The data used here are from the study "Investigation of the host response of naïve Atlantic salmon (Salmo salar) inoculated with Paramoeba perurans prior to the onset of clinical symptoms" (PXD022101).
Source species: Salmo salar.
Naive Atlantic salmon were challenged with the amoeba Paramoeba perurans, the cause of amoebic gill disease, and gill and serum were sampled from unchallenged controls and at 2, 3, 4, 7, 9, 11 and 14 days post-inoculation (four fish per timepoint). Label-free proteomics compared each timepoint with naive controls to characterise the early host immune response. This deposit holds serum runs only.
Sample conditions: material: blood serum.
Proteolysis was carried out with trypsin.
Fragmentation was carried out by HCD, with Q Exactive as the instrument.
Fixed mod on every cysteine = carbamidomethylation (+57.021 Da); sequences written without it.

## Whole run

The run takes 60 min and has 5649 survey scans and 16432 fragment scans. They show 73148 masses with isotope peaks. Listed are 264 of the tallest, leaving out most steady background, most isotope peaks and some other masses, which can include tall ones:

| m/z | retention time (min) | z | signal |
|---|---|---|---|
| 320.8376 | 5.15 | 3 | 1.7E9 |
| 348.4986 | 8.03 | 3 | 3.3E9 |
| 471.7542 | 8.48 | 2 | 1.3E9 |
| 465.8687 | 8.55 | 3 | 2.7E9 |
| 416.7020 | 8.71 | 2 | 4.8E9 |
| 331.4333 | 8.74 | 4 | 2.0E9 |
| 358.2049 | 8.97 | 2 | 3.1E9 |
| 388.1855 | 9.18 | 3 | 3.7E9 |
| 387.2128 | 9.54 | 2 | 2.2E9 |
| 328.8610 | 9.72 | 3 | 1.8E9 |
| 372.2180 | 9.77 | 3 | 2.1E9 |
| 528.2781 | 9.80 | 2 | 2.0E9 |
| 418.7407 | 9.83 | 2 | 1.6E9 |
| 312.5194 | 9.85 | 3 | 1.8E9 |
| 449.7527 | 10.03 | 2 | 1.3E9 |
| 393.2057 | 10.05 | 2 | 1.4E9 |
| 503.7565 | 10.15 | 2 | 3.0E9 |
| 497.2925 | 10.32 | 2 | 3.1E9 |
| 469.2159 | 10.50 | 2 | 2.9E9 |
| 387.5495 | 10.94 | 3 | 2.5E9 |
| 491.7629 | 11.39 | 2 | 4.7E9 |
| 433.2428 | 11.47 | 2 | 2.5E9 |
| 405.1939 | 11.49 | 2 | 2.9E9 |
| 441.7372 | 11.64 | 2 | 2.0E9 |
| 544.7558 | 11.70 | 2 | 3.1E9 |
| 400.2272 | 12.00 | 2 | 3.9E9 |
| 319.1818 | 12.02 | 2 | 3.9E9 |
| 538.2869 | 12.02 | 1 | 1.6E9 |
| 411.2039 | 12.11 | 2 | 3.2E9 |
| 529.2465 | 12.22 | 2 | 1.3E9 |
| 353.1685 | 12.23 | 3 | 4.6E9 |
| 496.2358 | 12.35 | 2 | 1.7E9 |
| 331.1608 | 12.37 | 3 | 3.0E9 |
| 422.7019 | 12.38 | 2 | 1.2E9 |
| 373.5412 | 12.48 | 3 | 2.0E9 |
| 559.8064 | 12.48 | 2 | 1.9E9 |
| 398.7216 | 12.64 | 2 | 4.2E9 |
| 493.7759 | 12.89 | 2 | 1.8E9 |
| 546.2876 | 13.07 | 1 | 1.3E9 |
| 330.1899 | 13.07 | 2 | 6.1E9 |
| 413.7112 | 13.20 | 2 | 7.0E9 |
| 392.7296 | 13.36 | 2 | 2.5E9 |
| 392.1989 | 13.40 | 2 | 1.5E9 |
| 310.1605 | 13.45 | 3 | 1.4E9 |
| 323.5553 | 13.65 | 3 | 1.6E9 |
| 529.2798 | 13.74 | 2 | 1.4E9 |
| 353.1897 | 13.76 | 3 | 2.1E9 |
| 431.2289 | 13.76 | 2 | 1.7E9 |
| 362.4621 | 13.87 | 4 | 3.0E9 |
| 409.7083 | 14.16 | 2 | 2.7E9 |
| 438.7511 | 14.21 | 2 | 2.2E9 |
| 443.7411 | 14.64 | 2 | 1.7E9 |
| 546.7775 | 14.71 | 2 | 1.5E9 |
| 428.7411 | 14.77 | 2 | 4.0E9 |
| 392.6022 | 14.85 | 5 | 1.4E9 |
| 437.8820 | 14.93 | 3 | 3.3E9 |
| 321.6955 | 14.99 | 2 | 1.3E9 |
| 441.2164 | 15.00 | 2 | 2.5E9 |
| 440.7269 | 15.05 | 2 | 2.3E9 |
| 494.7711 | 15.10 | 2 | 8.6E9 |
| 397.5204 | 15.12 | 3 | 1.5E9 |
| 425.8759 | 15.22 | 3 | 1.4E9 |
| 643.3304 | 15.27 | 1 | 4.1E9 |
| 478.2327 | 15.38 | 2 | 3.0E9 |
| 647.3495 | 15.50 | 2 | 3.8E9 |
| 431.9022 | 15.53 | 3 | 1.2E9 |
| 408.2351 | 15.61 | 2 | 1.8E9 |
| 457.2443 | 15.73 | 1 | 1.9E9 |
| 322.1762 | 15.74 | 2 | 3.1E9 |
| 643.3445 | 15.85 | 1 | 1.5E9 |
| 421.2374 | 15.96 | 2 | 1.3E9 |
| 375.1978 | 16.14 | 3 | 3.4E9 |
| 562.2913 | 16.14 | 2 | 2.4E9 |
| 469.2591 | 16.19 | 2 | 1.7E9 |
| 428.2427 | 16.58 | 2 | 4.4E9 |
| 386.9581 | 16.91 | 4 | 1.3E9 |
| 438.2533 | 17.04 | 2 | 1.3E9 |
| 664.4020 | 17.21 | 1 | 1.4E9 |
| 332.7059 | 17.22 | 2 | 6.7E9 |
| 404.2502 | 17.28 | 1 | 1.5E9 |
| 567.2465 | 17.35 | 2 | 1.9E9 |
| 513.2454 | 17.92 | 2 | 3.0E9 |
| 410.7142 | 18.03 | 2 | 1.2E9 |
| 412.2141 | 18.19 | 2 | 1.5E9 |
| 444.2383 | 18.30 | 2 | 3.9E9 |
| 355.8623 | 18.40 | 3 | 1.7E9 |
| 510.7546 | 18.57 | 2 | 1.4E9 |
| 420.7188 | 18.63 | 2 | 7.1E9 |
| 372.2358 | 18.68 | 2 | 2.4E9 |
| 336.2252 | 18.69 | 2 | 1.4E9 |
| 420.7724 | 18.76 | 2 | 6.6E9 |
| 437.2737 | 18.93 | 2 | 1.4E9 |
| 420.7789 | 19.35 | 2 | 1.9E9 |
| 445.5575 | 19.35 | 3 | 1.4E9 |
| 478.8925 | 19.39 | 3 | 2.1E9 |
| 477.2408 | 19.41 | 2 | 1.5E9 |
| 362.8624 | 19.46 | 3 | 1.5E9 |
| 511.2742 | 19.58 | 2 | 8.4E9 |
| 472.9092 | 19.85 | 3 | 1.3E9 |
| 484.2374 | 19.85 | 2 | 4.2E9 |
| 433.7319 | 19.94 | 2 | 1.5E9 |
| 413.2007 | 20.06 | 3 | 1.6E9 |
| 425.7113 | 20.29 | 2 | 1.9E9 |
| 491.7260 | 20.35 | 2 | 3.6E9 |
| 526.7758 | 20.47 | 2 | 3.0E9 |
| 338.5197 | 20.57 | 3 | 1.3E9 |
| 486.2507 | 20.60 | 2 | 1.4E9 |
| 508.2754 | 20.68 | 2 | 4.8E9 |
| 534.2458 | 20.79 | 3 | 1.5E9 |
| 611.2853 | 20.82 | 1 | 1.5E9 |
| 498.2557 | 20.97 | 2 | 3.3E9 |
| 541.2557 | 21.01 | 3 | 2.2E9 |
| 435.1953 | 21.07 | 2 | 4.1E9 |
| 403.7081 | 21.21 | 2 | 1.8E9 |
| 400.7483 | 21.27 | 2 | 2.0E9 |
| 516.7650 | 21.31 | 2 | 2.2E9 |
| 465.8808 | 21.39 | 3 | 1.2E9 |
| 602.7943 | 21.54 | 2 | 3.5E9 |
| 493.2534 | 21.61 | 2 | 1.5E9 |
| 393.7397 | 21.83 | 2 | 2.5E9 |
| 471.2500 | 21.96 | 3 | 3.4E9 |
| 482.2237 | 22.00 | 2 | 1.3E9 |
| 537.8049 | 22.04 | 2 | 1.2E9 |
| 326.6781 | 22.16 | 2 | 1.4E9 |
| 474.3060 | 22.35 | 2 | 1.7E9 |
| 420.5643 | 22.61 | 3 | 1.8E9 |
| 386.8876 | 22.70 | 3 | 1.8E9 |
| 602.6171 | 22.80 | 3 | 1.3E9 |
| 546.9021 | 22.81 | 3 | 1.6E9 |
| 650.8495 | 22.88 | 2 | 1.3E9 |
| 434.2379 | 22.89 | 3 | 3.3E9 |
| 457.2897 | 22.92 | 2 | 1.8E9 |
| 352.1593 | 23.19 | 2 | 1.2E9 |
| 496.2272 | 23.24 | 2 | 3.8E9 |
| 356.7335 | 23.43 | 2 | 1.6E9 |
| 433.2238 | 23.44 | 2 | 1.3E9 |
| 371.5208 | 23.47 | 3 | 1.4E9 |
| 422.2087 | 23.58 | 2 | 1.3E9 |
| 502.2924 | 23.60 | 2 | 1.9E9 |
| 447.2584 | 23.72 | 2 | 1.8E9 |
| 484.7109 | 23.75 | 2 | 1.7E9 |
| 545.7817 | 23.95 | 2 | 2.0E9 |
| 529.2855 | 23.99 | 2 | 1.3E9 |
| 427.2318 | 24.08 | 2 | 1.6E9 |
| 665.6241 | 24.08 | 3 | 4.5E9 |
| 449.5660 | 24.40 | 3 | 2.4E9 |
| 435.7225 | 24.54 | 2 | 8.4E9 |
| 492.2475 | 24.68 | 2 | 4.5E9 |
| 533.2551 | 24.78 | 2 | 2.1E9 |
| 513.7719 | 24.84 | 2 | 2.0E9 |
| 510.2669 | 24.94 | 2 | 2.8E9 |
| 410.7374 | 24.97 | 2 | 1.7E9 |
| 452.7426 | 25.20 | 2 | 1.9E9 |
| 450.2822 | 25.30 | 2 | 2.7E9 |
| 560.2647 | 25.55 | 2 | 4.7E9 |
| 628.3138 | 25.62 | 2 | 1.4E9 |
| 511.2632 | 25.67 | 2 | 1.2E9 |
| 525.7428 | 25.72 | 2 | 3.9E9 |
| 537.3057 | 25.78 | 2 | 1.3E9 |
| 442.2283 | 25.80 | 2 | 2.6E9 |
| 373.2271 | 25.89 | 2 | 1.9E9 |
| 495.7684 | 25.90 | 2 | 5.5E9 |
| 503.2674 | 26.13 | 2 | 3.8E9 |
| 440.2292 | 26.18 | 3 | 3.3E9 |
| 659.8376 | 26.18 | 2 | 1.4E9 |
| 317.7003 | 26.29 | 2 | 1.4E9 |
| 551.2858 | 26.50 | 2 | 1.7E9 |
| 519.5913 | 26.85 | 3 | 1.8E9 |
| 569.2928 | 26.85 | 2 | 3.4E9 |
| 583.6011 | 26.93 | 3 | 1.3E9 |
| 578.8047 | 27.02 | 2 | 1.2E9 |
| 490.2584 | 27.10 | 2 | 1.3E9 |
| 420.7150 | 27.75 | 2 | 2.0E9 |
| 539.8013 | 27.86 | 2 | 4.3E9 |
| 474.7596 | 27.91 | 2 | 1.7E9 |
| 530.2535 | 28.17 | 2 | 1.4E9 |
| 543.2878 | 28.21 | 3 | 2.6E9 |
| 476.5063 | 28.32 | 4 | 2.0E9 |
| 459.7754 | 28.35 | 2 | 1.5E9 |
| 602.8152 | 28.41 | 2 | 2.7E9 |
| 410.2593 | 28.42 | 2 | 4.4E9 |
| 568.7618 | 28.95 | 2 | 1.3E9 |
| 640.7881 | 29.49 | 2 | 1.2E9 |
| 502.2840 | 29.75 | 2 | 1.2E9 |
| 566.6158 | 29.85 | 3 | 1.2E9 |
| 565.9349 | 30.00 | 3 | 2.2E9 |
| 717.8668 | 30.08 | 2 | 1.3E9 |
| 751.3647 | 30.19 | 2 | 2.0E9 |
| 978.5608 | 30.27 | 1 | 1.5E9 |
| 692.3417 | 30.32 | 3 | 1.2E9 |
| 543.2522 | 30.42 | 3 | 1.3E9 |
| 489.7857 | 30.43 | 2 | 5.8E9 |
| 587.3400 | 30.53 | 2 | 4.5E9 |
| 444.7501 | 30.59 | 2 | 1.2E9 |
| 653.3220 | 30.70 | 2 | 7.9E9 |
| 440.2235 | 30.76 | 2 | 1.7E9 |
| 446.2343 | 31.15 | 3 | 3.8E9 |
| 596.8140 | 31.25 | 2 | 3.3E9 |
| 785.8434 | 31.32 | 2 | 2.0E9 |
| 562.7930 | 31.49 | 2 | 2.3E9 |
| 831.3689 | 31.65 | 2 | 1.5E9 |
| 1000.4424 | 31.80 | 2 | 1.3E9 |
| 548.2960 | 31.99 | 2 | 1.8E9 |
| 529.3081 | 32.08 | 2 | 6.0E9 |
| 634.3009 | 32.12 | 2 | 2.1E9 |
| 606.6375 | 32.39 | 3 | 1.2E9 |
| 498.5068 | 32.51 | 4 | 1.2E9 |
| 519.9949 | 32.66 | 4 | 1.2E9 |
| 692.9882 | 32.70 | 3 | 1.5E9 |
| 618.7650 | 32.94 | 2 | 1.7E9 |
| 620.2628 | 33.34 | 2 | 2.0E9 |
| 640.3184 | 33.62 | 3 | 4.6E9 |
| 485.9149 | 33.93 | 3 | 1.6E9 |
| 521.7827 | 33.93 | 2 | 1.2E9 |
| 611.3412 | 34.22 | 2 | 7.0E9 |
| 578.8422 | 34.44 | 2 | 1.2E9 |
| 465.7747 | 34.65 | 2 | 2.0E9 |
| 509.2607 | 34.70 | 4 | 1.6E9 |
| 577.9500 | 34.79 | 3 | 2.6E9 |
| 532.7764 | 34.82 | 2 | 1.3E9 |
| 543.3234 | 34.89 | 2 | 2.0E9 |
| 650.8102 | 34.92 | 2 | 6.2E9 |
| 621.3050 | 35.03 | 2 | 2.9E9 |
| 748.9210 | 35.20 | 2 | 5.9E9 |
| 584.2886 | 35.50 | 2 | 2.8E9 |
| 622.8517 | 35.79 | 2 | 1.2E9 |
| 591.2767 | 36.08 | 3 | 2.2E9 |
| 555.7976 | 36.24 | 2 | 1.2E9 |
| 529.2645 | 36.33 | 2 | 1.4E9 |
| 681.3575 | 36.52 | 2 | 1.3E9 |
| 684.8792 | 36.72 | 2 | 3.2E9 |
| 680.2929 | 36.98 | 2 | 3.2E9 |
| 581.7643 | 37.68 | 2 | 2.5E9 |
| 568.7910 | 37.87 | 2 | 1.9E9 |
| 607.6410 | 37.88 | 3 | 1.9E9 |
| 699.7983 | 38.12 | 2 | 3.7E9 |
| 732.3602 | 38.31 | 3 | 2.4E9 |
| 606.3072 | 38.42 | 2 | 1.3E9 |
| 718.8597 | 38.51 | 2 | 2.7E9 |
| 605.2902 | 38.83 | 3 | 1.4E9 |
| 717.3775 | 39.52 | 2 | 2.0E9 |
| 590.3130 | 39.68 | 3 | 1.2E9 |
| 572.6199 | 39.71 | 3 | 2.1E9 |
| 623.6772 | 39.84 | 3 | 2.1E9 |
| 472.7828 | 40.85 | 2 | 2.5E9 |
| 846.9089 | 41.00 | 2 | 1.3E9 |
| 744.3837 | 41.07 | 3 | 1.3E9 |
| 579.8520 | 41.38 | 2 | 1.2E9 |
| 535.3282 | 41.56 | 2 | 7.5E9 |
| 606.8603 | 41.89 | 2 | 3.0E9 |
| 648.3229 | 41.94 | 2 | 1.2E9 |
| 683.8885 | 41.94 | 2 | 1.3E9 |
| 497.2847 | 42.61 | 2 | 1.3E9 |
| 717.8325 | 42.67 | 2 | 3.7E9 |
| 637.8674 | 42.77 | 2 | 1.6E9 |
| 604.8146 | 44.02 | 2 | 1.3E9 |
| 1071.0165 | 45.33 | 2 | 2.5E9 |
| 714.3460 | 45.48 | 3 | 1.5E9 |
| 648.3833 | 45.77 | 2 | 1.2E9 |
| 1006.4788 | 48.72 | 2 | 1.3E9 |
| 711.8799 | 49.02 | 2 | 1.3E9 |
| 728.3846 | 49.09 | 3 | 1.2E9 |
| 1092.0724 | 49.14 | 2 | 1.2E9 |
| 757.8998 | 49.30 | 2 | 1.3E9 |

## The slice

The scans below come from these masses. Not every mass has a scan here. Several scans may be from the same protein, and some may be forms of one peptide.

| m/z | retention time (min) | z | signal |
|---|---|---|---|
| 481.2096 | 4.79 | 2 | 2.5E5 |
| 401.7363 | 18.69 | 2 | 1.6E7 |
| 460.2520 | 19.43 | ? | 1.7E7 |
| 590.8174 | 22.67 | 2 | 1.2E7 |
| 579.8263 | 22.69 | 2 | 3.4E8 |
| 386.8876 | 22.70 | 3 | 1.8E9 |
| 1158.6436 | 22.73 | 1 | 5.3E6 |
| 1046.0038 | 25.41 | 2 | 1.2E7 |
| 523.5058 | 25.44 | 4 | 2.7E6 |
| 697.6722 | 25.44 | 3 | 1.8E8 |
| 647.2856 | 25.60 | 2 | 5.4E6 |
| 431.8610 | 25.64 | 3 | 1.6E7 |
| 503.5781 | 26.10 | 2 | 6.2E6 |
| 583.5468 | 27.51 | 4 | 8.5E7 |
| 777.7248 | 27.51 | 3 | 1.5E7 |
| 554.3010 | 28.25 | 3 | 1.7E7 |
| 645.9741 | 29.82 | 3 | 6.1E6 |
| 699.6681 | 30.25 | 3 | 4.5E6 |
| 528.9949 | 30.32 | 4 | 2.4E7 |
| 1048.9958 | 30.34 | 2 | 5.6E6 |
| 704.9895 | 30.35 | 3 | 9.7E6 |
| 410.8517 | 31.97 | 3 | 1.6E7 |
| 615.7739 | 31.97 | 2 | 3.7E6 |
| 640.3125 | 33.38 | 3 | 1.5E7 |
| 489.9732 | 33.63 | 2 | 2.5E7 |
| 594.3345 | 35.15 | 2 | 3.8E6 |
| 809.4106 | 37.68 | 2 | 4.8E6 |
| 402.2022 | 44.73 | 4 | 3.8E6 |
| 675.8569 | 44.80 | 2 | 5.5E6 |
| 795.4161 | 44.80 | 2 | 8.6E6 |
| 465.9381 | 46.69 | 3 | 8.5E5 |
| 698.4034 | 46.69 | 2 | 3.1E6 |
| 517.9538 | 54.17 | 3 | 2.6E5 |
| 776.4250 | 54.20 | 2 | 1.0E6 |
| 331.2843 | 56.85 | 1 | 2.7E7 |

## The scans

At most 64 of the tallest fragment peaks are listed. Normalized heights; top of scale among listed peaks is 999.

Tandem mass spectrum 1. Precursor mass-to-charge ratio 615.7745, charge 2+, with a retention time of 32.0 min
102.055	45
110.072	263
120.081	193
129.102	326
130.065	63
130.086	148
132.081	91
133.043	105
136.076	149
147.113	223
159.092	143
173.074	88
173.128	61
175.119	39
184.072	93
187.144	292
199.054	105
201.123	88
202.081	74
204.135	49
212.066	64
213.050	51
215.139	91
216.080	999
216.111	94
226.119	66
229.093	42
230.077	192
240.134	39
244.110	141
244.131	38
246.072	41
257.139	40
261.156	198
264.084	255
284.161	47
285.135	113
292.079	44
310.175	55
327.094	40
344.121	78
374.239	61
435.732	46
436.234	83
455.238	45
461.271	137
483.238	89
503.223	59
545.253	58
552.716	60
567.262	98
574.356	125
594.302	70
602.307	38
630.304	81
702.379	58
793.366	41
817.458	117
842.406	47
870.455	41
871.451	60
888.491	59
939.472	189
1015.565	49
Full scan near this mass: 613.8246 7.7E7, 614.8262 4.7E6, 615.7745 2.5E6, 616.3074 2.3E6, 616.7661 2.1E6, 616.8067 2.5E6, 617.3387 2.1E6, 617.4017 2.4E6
Peptide: CMPTFHFYK
Confidence: 99%
Ion assignments: 147.113 is y1, 310.175 is y2, 594.302 is y4, 939.472 is y7, 292.079 is b2, 129.102 is y1-H2O, 130.086 is y1-NH3, 133.043 is a1, 264.084 is a2, 630.304 is int PTFHF, 793.366 is int PTFHFY, 110.072 is immonium H, 120.081 is immonium F, 136.076 is immonium Y
Looks chimeric with: NDNAGWLSINK (2+), giving 230.077 is b2, 261.156 is y2, 344.121 is b3, 374.239 is y3, 461.271 is y4, 574.356 is y5, 817.458 is y7, 888.491 is y8

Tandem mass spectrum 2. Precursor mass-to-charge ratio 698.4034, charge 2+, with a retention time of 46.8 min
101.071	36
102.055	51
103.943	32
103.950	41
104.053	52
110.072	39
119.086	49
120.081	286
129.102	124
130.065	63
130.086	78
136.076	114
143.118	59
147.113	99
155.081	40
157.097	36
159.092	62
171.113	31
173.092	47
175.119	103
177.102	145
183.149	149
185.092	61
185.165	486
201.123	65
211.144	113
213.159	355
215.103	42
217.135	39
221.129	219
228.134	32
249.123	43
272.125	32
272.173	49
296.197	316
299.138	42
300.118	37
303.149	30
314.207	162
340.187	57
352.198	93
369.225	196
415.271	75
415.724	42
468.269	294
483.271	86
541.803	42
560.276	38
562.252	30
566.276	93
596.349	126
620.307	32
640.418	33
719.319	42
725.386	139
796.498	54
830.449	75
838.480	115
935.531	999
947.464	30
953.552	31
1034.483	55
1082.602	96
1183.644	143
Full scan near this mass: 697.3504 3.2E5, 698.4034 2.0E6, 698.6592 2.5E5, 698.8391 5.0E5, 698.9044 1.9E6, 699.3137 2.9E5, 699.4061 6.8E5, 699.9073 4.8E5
Peptide: LVTFPLELNPPR
Confidence: 99%
Ion assignments: 175.119 is y1, 272.173 is y2, 369.225 is y3, 483.271 is y4, 596.349 is y5, 838.480 is y7, 935.531 is y8, 468.269 is y8++, 1082.602 is y9, 541.803 is y9++, 1183.644 is y10, 213.159 is b2, 314.207 is b3, 352.198 is y3-NH3, 296.197 is b3-H2O, 185.165 is a2, 183.149 is int PL-CO, 201.123 is int VT, 211.144 is int PL, 221.129 is int TF-CO, 228.134 is int LN, 249.123 is int TF, 340.187 is int PLE, 102.055 is immonium E, 120.081 is immonium F

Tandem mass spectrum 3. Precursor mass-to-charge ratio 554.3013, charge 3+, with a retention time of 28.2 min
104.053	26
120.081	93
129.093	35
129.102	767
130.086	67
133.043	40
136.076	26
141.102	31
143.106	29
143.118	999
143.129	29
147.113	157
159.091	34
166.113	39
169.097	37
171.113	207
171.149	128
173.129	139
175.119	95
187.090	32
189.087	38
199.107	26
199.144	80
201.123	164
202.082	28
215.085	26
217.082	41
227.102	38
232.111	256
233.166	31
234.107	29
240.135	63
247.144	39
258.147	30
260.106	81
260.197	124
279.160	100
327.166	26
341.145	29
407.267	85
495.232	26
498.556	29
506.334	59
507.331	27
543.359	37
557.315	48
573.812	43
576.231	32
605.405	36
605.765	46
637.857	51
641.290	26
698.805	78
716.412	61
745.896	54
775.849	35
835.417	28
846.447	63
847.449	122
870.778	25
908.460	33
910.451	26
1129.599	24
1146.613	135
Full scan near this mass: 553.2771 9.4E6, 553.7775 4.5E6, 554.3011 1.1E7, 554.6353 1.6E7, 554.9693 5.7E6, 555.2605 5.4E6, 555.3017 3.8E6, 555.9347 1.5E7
Peptide: GLSEKPENSNVVFLK
Confidence: 99%
Ion assignments: 147.113 is y1, 260.197 is y2, 407.267 is y3, 506.334 is y4, 605.405 is y5, 1146.613 is y10, 573.812 is y10++, 637.857 is y11++, 745.896 is y13++, 171.113 is b2, 258.147 is b3, 129.102 is y1-H2O, 130.086 is y1-NH3, 1129.599 is y10-NH3, 240.135 is b3-H2O, 143.118 is a2, 171.149 is int VV-CO, 173.129 is int LS-CO, 189.087 is int SE-CO, 199.107 is int PE-CO, 199.144 is int VV, 201.123 is int LS, 202.082 is int NS, 217.082 is int SE, 227.102 is int PE, 247.144 is int VF, 341.145 is int PEN, 641.290 is int PENSNV, 120.081 is immonium F

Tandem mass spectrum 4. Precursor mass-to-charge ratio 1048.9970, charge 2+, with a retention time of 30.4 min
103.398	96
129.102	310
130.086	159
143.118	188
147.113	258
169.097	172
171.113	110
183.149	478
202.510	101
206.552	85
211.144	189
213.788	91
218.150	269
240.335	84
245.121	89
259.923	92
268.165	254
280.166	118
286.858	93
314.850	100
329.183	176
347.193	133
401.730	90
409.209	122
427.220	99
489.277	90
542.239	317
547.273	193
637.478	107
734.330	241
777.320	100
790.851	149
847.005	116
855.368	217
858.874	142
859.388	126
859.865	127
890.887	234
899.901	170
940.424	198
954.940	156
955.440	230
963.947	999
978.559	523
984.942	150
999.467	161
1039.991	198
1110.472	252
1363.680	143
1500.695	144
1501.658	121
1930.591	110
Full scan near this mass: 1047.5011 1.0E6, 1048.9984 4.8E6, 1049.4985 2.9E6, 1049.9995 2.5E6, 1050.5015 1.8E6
Peptide: VAPLSEDFKGQMGPAAEEAK and a sodium ion in place of a proton (+21.982 Da), position not fixed by the fragments
Confidence: 90%
Ion assignments: 147.113 is y1, 218.150 is y2, 347.193 is y3, 547.273 is y5, 1363.680 is y13, 858.874 is y16++, 963.947 is y18++, 999.467 is y19++, 171.113 is b2, 268.165 is b3, 734.330 is b7, 940.424 is b18++, 129.102 is y1-H2O, 130.086 is y1-NH3, 329.183 is y3-H2O, 954.940 is y18-H2O++, 955.440 is y18-NH3++, 143.118 is a2, 1039.991 is p-H2O++, 169.097 is int AP, 183.149 is int PL-CO, 211.144 is int PL, 427.220 is int PLSE

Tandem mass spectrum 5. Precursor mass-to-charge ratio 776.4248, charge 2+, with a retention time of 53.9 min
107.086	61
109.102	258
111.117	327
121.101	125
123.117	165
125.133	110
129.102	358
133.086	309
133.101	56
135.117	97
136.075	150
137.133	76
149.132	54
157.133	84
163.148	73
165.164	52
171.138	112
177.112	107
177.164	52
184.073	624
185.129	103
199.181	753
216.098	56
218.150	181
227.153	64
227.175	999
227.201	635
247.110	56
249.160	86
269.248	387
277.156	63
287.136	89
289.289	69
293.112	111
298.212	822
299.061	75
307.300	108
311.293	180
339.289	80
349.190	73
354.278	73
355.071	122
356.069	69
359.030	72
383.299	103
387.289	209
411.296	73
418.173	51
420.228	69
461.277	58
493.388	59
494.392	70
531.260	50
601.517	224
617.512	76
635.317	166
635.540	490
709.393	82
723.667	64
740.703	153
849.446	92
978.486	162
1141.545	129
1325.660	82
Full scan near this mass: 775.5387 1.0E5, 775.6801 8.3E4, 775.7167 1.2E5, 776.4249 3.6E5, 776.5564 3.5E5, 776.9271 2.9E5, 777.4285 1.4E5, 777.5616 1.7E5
Peptide: LLALYETISQAMKA
Confidence: 99%
Ion assignments: 218.150 is y2, 349.190 is y3, 420.228 is y4, 635.317 is y6, 849.446 is y8, 978.486 is y9, 1141.545 is y10, 1325.660 is y12, 227.175 is b2, 298.212 is b3, 411.296 is b4, 531.260 is y5-NH3, 199.181 is a2, 383.299 is a4, 287.136 is int SQA, 418.173 is int SQAM, 461.277 is int LALY, 136.075 is immonium Y

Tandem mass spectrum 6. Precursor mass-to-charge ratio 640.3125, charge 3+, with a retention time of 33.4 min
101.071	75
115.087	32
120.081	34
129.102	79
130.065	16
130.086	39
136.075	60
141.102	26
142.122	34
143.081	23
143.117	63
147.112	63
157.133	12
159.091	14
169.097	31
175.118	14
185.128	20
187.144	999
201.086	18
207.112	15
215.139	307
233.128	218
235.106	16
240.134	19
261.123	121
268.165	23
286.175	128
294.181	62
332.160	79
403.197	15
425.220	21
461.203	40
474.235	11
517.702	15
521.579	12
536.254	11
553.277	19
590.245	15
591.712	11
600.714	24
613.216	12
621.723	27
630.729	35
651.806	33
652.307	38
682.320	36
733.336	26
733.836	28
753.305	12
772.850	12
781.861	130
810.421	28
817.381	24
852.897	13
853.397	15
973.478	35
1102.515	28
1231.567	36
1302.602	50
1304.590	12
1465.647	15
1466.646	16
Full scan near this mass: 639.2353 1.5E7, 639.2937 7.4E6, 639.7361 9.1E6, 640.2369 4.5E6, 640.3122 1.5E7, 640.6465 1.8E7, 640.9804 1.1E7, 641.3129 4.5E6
Peptide: TLAAPYAEEYKEQMFK
Confidence: 99%
Ion assignments: 147.112 is y1, 294.181 is y2, 425.220 is y3, 553.277 is y4, 682.320 is y5, 810.421 is y6, 973.478 is y7, 1102.515 is y8, 1231.567 is y9, 1302.602 is y10, 651.806 is y10++, 733.336 is y11++, 781.861 is y12++, 817.381 is y13++, 852.897 is y14++, 215.139 is b2, 286.175 is b3, 129.102 is y1-H2O, 130.086 is y1-NH3, 536.254 is y4-NH3, 772.850 is y12-H2O++, 268.165 is b3-H2O, 187.144 is a2, 115.087 is int AA-CO, 141.102 is int AP-CO, 143.081 is int AA, 157.133 is int LA-CO, 169.097 is int AP, 185.128 is int LA, 201.086 is int AE, 207.112 is int YA-CO, 233.128 is int PY-CO, 235.106 is int YA, 240.134 is int AAP, 261.123 is int PY, 332.160 is int APY, 403.197 is int AAPY, 461.203 is int PYAE, 590.245 is int PYAEE, 753.305 is int PYAEEY, 101.071 is immonium Q, 120.081 is immonium F, 136.075 is immonium Y, 652.307 is y10++ 13C, 733.836 is y11++ 13C, 853.397 is y14++ 13C

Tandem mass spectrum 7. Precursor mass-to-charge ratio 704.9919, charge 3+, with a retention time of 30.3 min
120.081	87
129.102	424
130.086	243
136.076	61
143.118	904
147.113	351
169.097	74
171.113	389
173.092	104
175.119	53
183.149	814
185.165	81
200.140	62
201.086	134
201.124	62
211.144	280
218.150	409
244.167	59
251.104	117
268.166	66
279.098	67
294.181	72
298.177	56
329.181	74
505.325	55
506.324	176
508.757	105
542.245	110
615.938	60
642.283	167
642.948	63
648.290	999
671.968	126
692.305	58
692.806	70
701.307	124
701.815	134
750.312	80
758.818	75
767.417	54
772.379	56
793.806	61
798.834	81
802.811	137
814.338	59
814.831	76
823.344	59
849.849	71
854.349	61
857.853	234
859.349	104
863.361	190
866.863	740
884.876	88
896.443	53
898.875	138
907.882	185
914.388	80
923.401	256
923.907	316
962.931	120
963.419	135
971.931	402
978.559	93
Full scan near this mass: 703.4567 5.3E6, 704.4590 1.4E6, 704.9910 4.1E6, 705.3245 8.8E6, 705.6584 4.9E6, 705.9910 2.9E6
Peptide: VAPLSEDFKGQMGPAAEEAK + a calcium ion in place of two protons (+37.947 Da) (site open)
Confidence: 40%
Ion assignments: 147.113 is y1, 218.150 is y2, 701.307 is y13++, 758.818 is y14++, 823.344 is y15++, 866.863 is y16++, 923.401 is y17++, 615.938 is y17+++, 971.931 is y18++, 648.290 is y18+++, 671.968 is y19+++, 171.113 is b2, 268.166 is b3, 129.102 is y1-H2O, 130.086 is y1-NH3, 200.140 is y2-H2O, 201.124 is y2-NH3, 329.181 is y3-H2O, 692.305 is y13-H2O++, 750.312 is y14-NH3++, 814.338 is y15-H2O++, 814.831 is y15-NH3++, 857.853 is y16-H2O++, 962.931 is y18-H2O++, 963.419 is y18-NH3++, 143.118 is a2, 169.097 is int AP, 173.092 is int EA-CO, 183.149 is int PL-CO, 201.086 is int EA, 211.144 is int PL, 298.177 is int PLS, 542.245 is int PLSED, 120.081 is immonium F, 692.806 is y13-H2O++ 13C, 701.815 is y13++ 13C, 923.907 is y17++ 13C

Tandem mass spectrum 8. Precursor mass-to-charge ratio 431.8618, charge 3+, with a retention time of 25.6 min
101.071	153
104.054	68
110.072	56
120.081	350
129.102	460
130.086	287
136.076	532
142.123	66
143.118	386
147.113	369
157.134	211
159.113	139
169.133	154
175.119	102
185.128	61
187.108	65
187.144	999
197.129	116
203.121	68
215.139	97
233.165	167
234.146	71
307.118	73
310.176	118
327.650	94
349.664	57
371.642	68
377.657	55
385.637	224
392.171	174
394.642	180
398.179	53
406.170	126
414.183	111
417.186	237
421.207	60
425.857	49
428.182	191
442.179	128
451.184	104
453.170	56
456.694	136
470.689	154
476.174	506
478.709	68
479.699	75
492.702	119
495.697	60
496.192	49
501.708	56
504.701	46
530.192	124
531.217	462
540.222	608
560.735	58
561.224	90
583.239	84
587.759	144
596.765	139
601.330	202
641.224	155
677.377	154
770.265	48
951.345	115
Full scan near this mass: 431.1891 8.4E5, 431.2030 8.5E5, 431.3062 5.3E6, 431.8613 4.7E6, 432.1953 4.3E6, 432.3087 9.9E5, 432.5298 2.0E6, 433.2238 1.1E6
Compared with scan 6, the neutral mass is about 625.35 Da lighter. Recurring here: that scan's b2 and y1. Moved by the same mass, divided by the ion's charge: scan 6's y13++ to 504.701 (y8++ here), y14++ to 540.222 (y9++ here).
Peptide: TLAAPYAEEYK plus a calcium ion in place of two protons (+37.947 Da), site not determined
Confidence: 90%
Ion assignments: 147.113 is y1, 310.176 is y2, 504.701 is y8++, 540.222 is y9++, 596.765 is y10++, 398.179 is y10+++, 215.139 is b2, 129.102 is y1-H2O, 130.086 is y1-NH3, 421.207 is y3-H2O, 495.697 is y8-H2O++, 496.192 is y8-NH3++, 531.217 is y9-H2O++, 587.759 is y10-H2O++, 197.129 is b2-H2O, 187.144 is a2, 425.857 is p-H2O+++, 136.076 is immonium Y

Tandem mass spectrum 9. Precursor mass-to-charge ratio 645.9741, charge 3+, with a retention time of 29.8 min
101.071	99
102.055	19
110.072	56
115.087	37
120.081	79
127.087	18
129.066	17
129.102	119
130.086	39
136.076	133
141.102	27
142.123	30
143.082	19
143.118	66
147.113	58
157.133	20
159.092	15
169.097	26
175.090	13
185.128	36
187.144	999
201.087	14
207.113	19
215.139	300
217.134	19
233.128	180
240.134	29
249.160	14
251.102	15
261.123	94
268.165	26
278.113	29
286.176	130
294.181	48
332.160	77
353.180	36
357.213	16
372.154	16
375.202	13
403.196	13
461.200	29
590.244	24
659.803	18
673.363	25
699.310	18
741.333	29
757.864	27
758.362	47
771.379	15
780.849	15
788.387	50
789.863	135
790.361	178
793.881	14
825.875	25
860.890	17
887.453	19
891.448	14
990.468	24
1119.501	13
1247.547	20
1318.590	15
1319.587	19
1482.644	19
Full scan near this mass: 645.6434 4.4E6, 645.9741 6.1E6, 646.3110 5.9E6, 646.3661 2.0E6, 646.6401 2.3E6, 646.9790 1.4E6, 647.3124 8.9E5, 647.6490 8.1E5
Compared with scan 6, this peptide measures about 16.98 Da heavier. The peaks in common include scan 6's b2, b3, y1 and y2. Shifted by that mass, divided by the ion's charge: that scan's y5 to 699.310, y7 to 990.468, y8 to 1119.501, y10 to 1319.587, y12++ to 790.361.
Peptide: TLAAPYAEEYKEQ[+0.9840]M[+15.9949]FK
Confidence: 95%
Ion assignments: 147.113 is y1, 294.181 is y2, 699.310 is y5, 990.468 is y7, 1119.501 is y8, 1319.587 is y10, 1482.644 is y11, 790.361 is y12++, 825.875 is y13++, 215.139 is b2, 286.176 is b3, 357.213 is b4, 129.102 is y1-H2O, 130.086 is y1-NH3, 268.165 is b3-H2O, 187.144 is a2, 115.087 is int AA-CO, 141.102 is int AP-CO, 143.082 is int AA, 157.133 is int LA-CO, 169.097 is int AP, 185.128 is int LA, 201.087 is int AE, 233.128 is int PY-CO, 240.134 is int AAP, 261.123 is int PY, 332.160 is int APY, 403.196 is int AAPY, 461.200 is int PYAE, 590.244 is int PYAEE, 102.055 is immonium E, 120.081 is immonium F, 136.076 is immonium Y

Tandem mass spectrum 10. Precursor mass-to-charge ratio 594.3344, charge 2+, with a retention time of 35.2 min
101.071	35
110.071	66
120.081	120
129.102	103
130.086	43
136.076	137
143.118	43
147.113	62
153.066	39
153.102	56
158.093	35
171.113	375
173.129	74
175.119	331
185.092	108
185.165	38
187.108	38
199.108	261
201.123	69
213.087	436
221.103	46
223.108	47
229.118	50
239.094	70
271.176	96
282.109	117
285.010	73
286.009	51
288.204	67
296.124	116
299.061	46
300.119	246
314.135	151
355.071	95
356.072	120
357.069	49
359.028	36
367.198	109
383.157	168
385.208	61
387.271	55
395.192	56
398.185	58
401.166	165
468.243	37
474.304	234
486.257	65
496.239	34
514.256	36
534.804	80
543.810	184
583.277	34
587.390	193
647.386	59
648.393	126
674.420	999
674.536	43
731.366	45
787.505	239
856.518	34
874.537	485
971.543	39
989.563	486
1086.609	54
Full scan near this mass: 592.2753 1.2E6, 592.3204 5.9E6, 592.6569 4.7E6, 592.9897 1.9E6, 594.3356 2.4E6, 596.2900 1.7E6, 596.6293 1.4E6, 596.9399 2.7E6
Peptide: TPDSISISVLR
Confidence: 99%
Ion assignments: 175.119 is y1, 288.204 is y2, 387.271 is y3, 474.304 is y4, 587.390 is y5, 674.420 is y6, 787.505 is y7, 874.537 is y8, 989.563 is y9, 1086.609 is y10, 543.810 is y10++, 199.108 is b2, 314.135 is b3, 401.166 is b4, 514.256 is b5, 158.093 is y1-NH3, 271.176 is y2-NH3, 856.518 is y8-H2O, 534.804 is y10-H2O++, 296.124 is b3-H2O, 383.157 is b4-H2O, 496.239 is b5-H2O, 583.277 is b6-H2O, 171.113 is a2, 486.257 is a5, 173.129 is int SI-CO, 185.092 is int PD-CO, 187.108 is int SV, 201.123 is int SI, 213.087 is int PD, 282.109 is int PDS-H2O, 300.119 is int PDS

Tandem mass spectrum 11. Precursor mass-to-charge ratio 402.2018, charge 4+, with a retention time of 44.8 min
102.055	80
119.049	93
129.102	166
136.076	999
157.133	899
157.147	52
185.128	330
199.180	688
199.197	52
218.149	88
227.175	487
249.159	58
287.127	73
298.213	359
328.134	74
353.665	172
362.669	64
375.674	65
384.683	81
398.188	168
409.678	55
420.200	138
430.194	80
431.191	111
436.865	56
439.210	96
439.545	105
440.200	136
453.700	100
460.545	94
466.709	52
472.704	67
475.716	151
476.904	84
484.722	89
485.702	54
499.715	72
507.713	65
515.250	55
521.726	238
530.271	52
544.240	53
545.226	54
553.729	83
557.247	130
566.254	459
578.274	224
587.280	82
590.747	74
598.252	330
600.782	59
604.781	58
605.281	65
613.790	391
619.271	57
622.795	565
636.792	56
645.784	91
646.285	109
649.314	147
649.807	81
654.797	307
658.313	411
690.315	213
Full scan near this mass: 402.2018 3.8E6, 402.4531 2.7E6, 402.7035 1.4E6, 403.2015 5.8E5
Peptide: unknown

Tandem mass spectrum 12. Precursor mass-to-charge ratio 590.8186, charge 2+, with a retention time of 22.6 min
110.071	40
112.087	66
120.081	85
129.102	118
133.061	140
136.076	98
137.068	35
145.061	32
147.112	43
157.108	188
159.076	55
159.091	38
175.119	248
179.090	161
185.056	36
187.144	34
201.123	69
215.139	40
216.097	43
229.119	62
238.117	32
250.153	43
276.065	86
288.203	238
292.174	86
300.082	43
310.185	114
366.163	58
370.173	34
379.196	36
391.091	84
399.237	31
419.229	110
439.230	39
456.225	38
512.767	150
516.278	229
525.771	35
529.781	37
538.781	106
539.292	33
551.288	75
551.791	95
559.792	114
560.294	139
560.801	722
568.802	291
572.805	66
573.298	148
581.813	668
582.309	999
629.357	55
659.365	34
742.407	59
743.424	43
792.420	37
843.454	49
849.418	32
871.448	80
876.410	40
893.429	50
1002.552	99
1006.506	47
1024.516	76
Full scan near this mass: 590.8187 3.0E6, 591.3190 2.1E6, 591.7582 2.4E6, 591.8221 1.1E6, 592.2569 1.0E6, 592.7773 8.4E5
Peptide: LTERLEELR with a sodium ion in place of a proton (+21.982 Da) (unlocalised)
Confidence: 45%
Ion assignments: 175.119 is y1, 288.203 is y2, 659.365 is y5, 215.139 is b2, 366.163 is b3, 893.429 is b7, 1006.506 is b8, 157.108 is y1-H2O, 399.237 is y3-H2O, 525.771 is y8-NH3++, 876.410 is b7-NH3, 187.144 is a2, 581.813 is p-H2O++, 582.309 is p-NH3++, 112.087 is immonium R-NH3

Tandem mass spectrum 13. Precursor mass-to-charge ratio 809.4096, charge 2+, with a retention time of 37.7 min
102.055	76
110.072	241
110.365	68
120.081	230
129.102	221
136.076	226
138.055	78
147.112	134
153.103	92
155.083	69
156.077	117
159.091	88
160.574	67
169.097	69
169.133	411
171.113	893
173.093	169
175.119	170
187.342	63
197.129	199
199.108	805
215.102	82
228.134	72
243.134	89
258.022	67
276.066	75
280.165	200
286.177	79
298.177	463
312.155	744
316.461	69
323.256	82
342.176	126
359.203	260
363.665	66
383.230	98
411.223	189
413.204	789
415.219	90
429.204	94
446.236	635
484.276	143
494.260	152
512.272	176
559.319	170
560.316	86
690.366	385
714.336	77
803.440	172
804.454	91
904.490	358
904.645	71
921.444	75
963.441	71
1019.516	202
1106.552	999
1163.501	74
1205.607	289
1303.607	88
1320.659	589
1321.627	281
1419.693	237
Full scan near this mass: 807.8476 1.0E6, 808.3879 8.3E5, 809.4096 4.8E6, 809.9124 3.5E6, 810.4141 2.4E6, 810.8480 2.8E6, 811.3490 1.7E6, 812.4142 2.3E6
Peptide: TPVDVSDTLMISPSR
Confidence: 99%
Ion assignments: 175.119 is y1, 359.203 is y3, 446.236 is y4, 559.319 is y5, 690.366 is y6, 803.440 is y7, 904.490 is y8, 1019.516 is y9, 1106.552 is y10, 1205.607 is y11, 1320.659 is y12, 1419.693 is y13, 199.108 is b2, 298.177 is b3, 413.204 is b4, 512.272 is b5, 714.336 is b7, 342.176 is y3-NH3, 429.204 is y4-NH3, 1303.607 is y12-NH3, 280.165 is b3-H2O, 494.260 is b5-H2O, 171.113 is a2, 484.276 is a5, 169.133 is int PV-CO, 197.129 is int PV, 215.102 is int VD, 312.155 is int PVD, 411.223 is int PVDV

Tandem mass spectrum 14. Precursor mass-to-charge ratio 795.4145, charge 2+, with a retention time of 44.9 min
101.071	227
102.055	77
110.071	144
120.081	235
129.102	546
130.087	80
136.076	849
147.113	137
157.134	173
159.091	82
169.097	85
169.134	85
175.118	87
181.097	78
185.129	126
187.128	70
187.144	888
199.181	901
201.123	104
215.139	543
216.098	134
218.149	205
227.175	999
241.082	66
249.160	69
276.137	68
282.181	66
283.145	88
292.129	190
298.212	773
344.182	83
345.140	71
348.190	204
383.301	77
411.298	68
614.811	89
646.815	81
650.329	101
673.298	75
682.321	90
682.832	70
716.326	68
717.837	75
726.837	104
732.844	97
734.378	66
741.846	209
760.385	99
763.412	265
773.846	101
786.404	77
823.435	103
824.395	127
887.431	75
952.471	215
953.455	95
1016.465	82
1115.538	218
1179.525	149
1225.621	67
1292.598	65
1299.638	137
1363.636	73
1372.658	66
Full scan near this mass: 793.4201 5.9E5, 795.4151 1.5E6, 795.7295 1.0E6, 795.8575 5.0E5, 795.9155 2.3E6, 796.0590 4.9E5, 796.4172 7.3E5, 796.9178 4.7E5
Peptide: no peptide assigned

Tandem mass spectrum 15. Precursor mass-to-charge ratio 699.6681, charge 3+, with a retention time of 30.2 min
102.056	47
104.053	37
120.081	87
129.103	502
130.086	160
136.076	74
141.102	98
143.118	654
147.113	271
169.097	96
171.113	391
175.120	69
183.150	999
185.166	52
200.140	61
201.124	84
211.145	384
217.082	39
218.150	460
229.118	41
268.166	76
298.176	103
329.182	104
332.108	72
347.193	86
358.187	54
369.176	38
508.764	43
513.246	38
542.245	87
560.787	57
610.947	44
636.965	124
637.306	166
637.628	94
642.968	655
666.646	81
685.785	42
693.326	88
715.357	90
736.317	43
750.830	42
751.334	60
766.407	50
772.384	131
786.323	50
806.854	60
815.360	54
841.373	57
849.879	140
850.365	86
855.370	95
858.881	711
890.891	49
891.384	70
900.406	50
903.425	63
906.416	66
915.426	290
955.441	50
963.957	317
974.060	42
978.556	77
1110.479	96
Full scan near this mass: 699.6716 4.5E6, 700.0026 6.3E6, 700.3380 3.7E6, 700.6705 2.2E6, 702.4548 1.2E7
Same neutral mass and time as scan 4, whose b2, b3, y2, y3, y16++ and y18++ recur. So it is probably the same peptide, though this scan can't settle it alone.
Peptide: unknown

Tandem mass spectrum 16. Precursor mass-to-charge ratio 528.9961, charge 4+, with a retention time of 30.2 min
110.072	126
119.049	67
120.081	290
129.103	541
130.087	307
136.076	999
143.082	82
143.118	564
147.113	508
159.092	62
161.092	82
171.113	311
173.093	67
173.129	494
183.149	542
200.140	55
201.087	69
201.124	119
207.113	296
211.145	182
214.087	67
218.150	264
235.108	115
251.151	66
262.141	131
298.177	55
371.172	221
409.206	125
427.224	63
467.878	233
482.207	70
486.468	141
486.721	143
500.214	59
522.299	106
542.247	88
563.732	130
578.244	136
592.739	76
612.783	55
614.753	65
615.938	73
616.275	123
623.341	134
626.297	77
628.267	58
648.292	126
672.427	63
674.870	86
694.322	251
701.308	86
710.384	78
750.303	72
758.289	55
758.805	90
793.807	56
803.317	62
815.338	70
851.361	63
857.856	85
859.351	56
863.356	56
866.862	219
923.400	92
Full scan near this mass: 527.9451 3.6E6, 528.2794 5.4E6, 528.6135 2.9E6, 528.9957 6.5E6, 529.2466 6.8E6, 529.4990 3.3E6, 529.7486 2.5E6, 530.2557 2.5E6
Peptide: not identified

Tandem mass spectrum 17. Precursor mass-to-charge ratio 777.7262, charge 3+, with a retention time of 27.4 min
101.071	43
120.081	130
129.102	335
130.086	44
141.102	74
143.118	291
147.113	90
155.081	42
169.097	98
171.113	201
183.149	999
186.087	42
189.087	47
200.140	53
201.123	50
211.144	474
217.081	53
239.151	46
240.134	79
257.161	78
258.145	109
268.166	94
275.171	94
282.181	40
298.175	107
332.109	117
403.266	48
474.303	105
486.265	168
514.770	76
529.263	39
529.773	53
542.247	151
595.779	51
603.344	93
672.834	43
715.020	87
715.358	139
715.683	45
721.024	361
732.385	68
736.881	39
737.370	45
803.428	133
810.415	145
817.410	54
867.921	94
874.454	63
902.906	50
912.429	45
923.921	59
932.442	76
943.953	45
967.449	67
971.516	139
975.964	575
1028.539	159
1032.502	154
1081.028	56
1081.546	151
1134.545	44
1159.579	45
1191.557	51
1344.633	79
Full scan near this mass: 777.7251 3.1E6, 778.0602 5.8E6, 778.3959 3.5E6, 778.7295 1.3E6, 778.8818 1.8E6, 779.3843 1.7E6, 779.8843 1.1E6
Relative to scan 4, the neutral mass is about 234.18 Da heavier. Shared peaks include scan 4's b2, b3 and y1. Moved by the same mass, divided by the ion's charge: that scan's y16++ to 975.964 (y18++ here), y18++ to 1081.028 (y20++ here).
Peptide: VAPLSEDFKGQMGPAAEEAKQK
Confidence: 99%
Ion assignments: 147.113 is y1, 275.171 is y2, 403.266 is y3, 474.303 is y4, 603.344 is y5, 732.385 is y6, 803.428 is y7, 874.454 is y8, 971.516 is y9, 486.265 is y9++, 1028.539 is y10, 514.770 is y10++, 1159.579 is y11, 672.834 is y13++, 736.881 is y14++, 810.415 is y15++, 867.921 is y16++, 932.442 is y17++, 975.964 is y18++, 1032.502 is y19++, 1081.028 is y20++, 721.024 is y20+++, 171.113 is b2, 268.166 is b3, 129.102 is y1-H2O, 130.086 is y1-NH3, 257.161 is y2-H2O, 258.145 is y2-NH3, 715.358 is y6-NH3, 923.921 is y17-NH3++, 967.449 is y18-NH3++, 143.118 is a2, 141.102 is int AP-CO, 155.081 is int GP, 169.097 is int AP, 183.149 is int PL-CO, 186.087 is int GQ, 189.087 is int SE-CO, 200.140 is int AK, 201.123 is int LS, 211.144 is int PL, 217.081 is int SE, 240.134 is int PAA, 282.181 is int APL, 298.175 is int PLS, 332.109 is int SED, 542.247 is int PLSED, 101.071 is immonium Q, 120.081 is immonium F

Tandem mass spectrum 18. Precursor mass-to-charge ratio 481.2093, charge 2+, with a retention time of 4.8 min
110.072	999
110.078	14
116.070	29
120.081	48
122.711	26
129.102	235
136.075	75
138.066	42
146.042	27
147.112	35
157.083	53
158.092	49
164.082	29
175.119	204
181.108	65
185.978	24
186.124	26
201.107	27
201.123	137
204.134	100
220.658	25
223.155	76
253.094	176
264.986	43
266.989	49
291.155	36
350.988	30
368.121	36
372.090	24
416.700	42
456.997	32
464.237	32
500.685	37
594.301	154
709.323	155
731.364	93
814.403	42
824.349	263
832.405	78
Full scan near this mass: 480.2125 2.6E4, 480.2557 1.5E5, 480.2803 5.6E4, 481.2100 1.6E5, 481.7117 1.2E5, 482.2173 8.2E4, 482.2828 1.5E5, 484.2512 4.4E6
Peptide: HDDGAQYR
Confidence: 95%
Ion assignments: 175.119 is y1, 594.301 is y5, 709.323 is y6, 824.349 is y7, 253.094 is b2, 368.121 is b3, 158.092 is y1-NH3, 110.072 is immonium H, 136.075 is immonium Y

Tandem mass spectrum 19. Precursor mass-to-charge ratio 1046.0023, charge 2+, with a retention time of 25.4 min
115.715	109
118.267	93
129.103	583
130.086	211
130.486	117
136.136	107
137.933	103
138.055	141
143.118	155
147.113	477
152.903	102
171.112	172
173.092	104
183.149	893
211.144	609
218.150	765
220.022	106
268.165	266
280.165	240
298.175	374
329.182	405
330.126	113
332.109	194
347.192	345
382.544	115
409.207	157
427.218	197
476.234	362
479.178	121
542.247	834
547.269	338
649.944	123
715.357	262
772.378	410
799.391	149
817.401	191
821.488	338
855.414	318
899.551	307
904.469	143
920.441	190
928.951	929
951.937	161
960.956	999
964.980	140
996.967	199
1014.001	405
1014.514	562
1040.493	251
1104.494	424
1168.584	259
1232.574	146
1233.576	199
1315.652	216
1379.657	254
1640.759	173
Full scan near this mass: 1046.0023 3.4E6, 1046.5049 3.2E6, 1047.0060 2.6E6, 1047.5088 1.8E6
Relative to scan 4, the neutral mass is about 5.99 Da lighter. Recurring here: that scan's b2, b3, y1, y2, y3 and y5. Shifted by that mass, divided by the ion's charge: scan 4's y18++ to 960.956.
Peptide: VAPLSEDFKGQM[+15.9949]GPAAEEAK
Confidence: 99%
Ion assignments: 147.113 is y1, 218.150 is y2, 347.192 is y3, 476.234 is y4, 547.269 is y5, 715.357 is y7, 772.378 is y8, 1104.494 is y11, 1232.574 is y12, 1379.657 is y13, 960.956 is y18++, 171.112 is b2, 268.165 is b3, 129.103 is y1-H2O, 130.086 is y1-NH3, 329.182 is y3-H2O, 855.414 is y9-CH4SO, 1040.493 is y11-CH4SO, 1168.584 is y12-CH4SO, 1315.652 is y13-CH4SO, 928.951 is y18-CH4SO++, 951.937 is y18-H2O++, 799.391 is b16-H2O++, 143.118 is a2, 1014.001 is p-CH4SO++, 280.165 is int PLS-H2O, 298.175 is int PLS, 330.126 is int AEE, 332.109 is int SED, 427.218 is int PLSE, 479.178 is int SEDF, 542.247 is int PLSED, 1233.576 is y12 13C

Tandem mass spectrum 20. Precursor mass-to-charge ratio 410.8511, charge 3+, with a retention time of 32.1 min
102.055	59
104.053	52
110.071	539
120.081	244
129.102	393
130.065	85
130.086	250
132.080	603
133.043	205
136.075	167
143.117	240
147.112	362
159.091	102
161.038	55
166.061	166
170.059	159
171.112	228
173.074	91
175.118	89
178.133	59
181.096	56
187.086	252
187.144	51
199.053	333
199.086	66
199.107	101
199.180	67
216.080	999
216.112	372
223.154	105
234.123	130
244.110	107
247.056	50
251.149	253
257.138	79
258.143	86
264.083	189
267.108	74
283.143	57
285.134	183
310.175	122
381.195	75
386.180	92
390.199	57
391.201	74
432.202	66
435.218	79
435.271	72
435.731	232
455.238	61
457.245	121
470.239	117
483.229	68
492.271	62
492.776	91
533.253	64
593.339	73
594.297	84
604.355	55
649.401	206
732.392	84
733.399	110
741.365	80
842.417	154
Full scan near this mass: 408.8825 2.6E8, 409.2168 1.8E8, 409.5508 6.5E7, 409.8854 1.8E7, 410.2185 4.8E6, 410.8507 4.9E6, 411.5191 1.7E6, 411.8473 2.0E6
The same neutral mass as scan 1, at another charge and at about the same time. Recurring here: scan 1's y1, y2 and y4.
Peptide: CMPTFHFYK
Confidence: 99%
Ion assignments: 147.112 is y1, 310.175 is y2, 457.245 is y3, 594.297 is y4, 741.365 is y5, 842.417 is y6, 470.239 is y7++, 129.102 is y1-H2O, 130.086 is y1-NH3, 133.043 is a1, 264.083 is a2, 386.180 is int TFH, 432.202 is int FHF, 533.253 is int TFHF, 104.053 is immonium M, 110.071 is immonium H, 120.081 is immonium F, 136.075 is immonium Y

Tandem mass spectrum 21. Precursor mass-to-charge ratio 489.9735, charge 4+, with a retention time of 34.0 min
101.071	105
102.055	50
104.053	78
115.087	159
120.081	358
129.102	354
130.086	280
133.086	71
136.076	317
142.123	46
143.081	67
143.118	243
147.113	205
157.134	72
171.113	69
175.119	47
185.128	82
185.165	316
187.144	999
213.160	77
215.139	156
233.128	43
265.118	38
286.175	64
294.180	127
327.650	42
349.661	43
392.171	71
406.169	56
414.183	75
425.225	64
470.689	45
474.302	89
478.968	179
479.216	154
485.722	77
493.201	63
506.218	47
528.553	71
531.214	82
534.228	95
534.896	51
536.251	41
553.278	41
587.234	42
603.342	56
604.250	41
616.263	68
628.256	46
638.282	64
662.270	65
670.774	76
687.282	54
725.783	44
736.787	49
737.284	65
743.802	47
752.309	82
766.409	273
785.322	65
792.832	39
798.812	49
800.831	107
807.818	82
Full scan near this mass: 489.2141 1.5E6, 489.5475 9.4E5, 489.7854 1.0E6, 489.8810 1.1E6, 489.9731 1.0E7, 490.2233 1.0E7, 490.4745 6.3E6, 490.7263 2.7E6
Relative to scan 6, the neutral mass is about 37.95 Da heavier. The peaks in common include that scan's b2, b3, y1, y2, y3 and y4. Shifted by that mass, divided by the ion's charge: that scan's y10++ to 670.774, y11++ to 752.309, y12++ to 800.831.
Peptide: TLAAPYAEEYKEQMFK + a calcium ion in place of two protons (+37.947 Da) (site open)
Confidence: 90%
Ion assignments: 147.113 is y1, 294.180 is y2, 425.225 is y3, 553.278 is y4, 506.218 is y7++, 670.774 is y10++, 752.309 is y11++, 800.831 is y12++, 534.228 is y12+++, 215.139 is b2, 286.175 is b3, 129.102 is y1-H2O, 130.086 is y1-NH3, 536.251 is y4-NH3, 662.270 is y10-NH3++, 743.802 is y11-NH3++, 187.144 is a2, 485.722 is p-NH3++++, 115.087 is int AA-CO, 143.081 is int AA, 157.134 is int LA-CO, 185.128 is int LA, 101.071 is immonium Q, 102.055 is immonium E, 104.053 is immonium M, 120.081 is immonium F, 136.076 is immonium Y

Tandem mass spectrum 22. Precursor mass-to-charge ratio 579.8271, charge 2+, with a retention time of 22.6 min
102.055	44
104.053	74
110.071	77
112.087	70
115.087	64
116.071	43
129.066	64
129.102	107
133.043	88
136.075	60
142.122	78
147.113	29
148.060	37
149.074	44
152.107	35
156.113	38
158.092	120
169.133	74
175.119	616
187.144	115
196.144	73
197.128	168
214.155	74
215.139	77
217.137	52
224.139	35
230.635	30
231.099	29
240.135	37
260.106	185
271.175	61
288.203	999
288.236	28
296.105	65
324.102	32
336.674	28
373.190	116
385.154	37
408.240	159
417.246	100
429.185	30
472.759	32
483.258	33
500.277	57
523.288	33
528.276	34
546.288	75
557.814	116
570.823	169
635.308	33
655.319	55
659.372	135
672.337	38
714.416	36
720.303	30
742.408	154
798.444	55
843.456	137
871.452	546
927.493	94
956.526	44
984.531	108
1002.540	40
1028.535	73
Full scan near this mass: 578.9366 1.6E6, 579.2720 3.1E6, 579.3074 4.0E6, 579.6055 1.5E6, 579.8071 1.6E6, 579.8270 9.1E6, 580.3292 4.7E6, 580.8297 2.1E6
Peptide: LTERLEELR
Confidence: 99%
Ion assignments: 175.119 is y1, 288.203 is y2, 417.246 is y3, 546.288 is y4, 659.372 is y5, 408.240 is y6++, 472.759 is y7++, 523.288 is y8++, 215.139 is b2, 500.277 is b4, 742.408 is b6, 871.452 is b7, 984.531 is b8, 158.092 is y1-NH3, 271.175 is y2-NH3, 528.276 is y4-H2O, 798.444 is y6-NH3, 927.493 is y7-NH3, 1028.535 is y8-NH3, 197.128 is b2-H2O, 483.258 is b4-NH3, 187.144 is a2, 714.416 is a6, 843.456 is a7, 570.823 is p-H2O++, 231.099 is int TE, 102.055 is immonium E, 112.087 is immonium R-NH3

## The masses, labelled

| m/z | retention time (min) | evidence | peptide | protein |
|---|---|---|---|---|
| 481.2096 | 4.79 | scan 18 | HDDGAQYR | Hemicentin-1-like (A0ABM3EE95) |
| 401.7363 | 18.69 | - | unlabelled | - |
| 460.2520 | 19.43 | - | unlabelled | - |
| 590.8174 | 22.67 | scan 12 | LTERLEELR with a sodium ion in place of a proton (+21.982 Da) (unlocalised) (only a guess) | Apolipoprotein A-I isoform X1 (A0A1S3NQ06), if the peptide is right |
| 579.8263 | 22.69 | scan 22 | LTERLEELR | Apolipoprotein A-I isoform X1 (A0A1S3NQ06) |
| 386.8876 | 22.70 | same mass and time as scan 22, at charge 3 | LTERLEELR | Apolipoprotein A-I isoform X1 (A0A1S3NQ06) |
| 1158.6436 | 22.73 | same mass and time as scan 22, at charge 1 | LTERLEELR | Apolipoprotein A-I isoform X1 (A0A1S3NQ06) |
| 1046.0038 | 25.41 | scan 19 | VAPLSEDFKGQM[+15.9949]GPAAEEAK | Apolipoprotein A-I isoform X1 (A0A1S3NQ06) |
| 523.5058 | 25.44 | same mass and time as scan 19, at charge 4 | VAPLSEDFKGQM[+15.9949]GPAAEEAK | Apolipoprotein A-I isoform X1 (A0A1S3NQ06) |
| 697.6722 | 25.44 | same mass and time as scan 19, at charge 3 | VAPLSEDFKGQM[+15.9949]GPAAEEAK | Apolipoprotein A-I isoform X1 (A0A1S3NQ06) |
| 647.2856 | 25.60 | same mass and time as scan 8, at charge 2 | TLAAPYAEEYK + a calcium ion in place of two protons (+37.947 Da) (site open) | Apolipoprotein A-I isoform X1 (A0A1S3NQ06) |
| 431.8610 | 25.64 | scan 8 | TLAAPYAEEYK and a calcium ion in place of two protons (+37.947 Da), position not fixed by the fragments | Apolipoprotein A-I isoform X1 (A0A1S3NQ06) |
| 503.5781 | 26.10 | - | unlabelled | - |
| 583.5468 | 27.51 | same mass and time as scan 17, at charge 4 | VAPLSEDFKGQMGPAAEEAKQK | Apolipoprotein A-I isoform X1 (A0A1S3NQ06) |
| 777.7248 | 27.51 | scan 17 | VAPLSEDFKGQMGPAAEEAKQK | Apolipoprotein A-I isoform X1 (A0A1S3NQ06) |
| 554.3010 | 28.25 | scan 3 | GLSEKPENSNVVFLK | THIO |
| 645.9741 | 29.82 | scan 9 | TLAAPYAEEYKEQ[+0.9840]M[+15.9949]FK | Apolipoprotein A-I isoform X1 (A0A1S3NQ06) |
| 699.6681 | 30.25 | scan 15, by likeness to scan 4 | VAPLSEDFKGQMGPAAEEAK, carrying a sodium ion in place of a proton (+21.982 Da) at an undetermined site | Apolipoprotein A-I isoform X1 (A0A1S3NQ06) |
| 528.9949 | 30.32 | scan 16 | unlabelled | - |
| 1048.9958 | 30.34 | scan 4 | VAPLSEDFKGQMGPAAEEAK and a sodium ion in place of a proton (+21.982 Da), position not fixed by the fragments | Apolipoprotein A-I isoform X1 (A0A1S3NQ06) |
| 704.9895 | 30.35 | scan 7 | VAPLSEDFKGQMGPAAEEAK and a calcium ion in place of two protons (+37.947 Da), position not fixed by the fragments (only a guess) | Apolipoprotein A-I isoform X1 (A0A1S3NQ06), if the peptide is right |
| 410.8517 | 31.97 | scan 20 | CMPTFHFYK | THIO |
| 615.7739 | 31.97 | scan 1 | CMPTFHFYK | THIO |
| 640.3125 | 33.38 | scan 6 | TLAAPYAEEYKEQMFK | Apolipoprotein A-I isoform X1 (A0A1S3NQ06) |
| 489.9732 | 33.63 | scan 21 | TLAAPYAEEYKEQMFK with a calcium ion in place of two protons (+37.947 Da) (unlocalised) | Apolipoprotein A-I isoform X1 (A0A1S3NQ06) |
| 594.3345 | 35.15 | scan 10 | TPDSISISVLR | Hemicentin-1-like (A0ABM3EE95) |
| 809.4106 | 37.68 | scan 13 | TPVDVSDTLMISPSR | Hemicentin-1-like (A0ABM3EE95) |
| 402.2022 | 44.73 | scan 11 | unlabelled | - |
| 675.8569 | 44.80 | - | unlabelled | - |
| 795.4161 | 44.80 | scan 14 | unlabelled | - |
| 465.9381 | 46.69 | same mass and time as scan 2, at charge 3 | LVTFPLELNPPR | Hemicentin-1-like (A0ABM3EE95) |
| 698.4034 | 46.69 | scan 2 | LVTFPLELNPPR | Hemicentin-1-like (A0ABM3EE95) |
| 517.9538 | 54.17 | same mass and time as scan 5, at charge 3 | LLALYETISQAMKA | Apolipoprotein A-I isoform X1 (A0A1S3NQ06) |
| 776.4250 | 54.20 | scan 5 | LLALYETISQAMKA | Apolipoprotein A-I isoform X1 (A0A1S3NQ06) |
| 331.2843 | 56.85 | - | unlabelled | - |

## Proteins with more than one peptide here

- Scans 1, 3 and 20: 2 peptides of Thioredoxin (THIO, B9EPZ9). These scans cover residues 44-58 and 75-83 of its 141 residues.
- Scans 2, 10, 13 and 18: 4 peptides of Hemicentin-1-like (LOC106598884, A0ABM3EE95). These scans cover residues 23-34, 112-122 and 170-192 of its 1379 residues.
- Scans 4, 5, 6, 8, 9, 17, 19, 21 and 22: 6 peptides of Apolipoprotein A-I isoform X1 (LOC100136573, A0A1S3NQ06). These scans cover residues 194-218 and 227-262 of its 262 residues. Scans 7 and 12 may belong here too.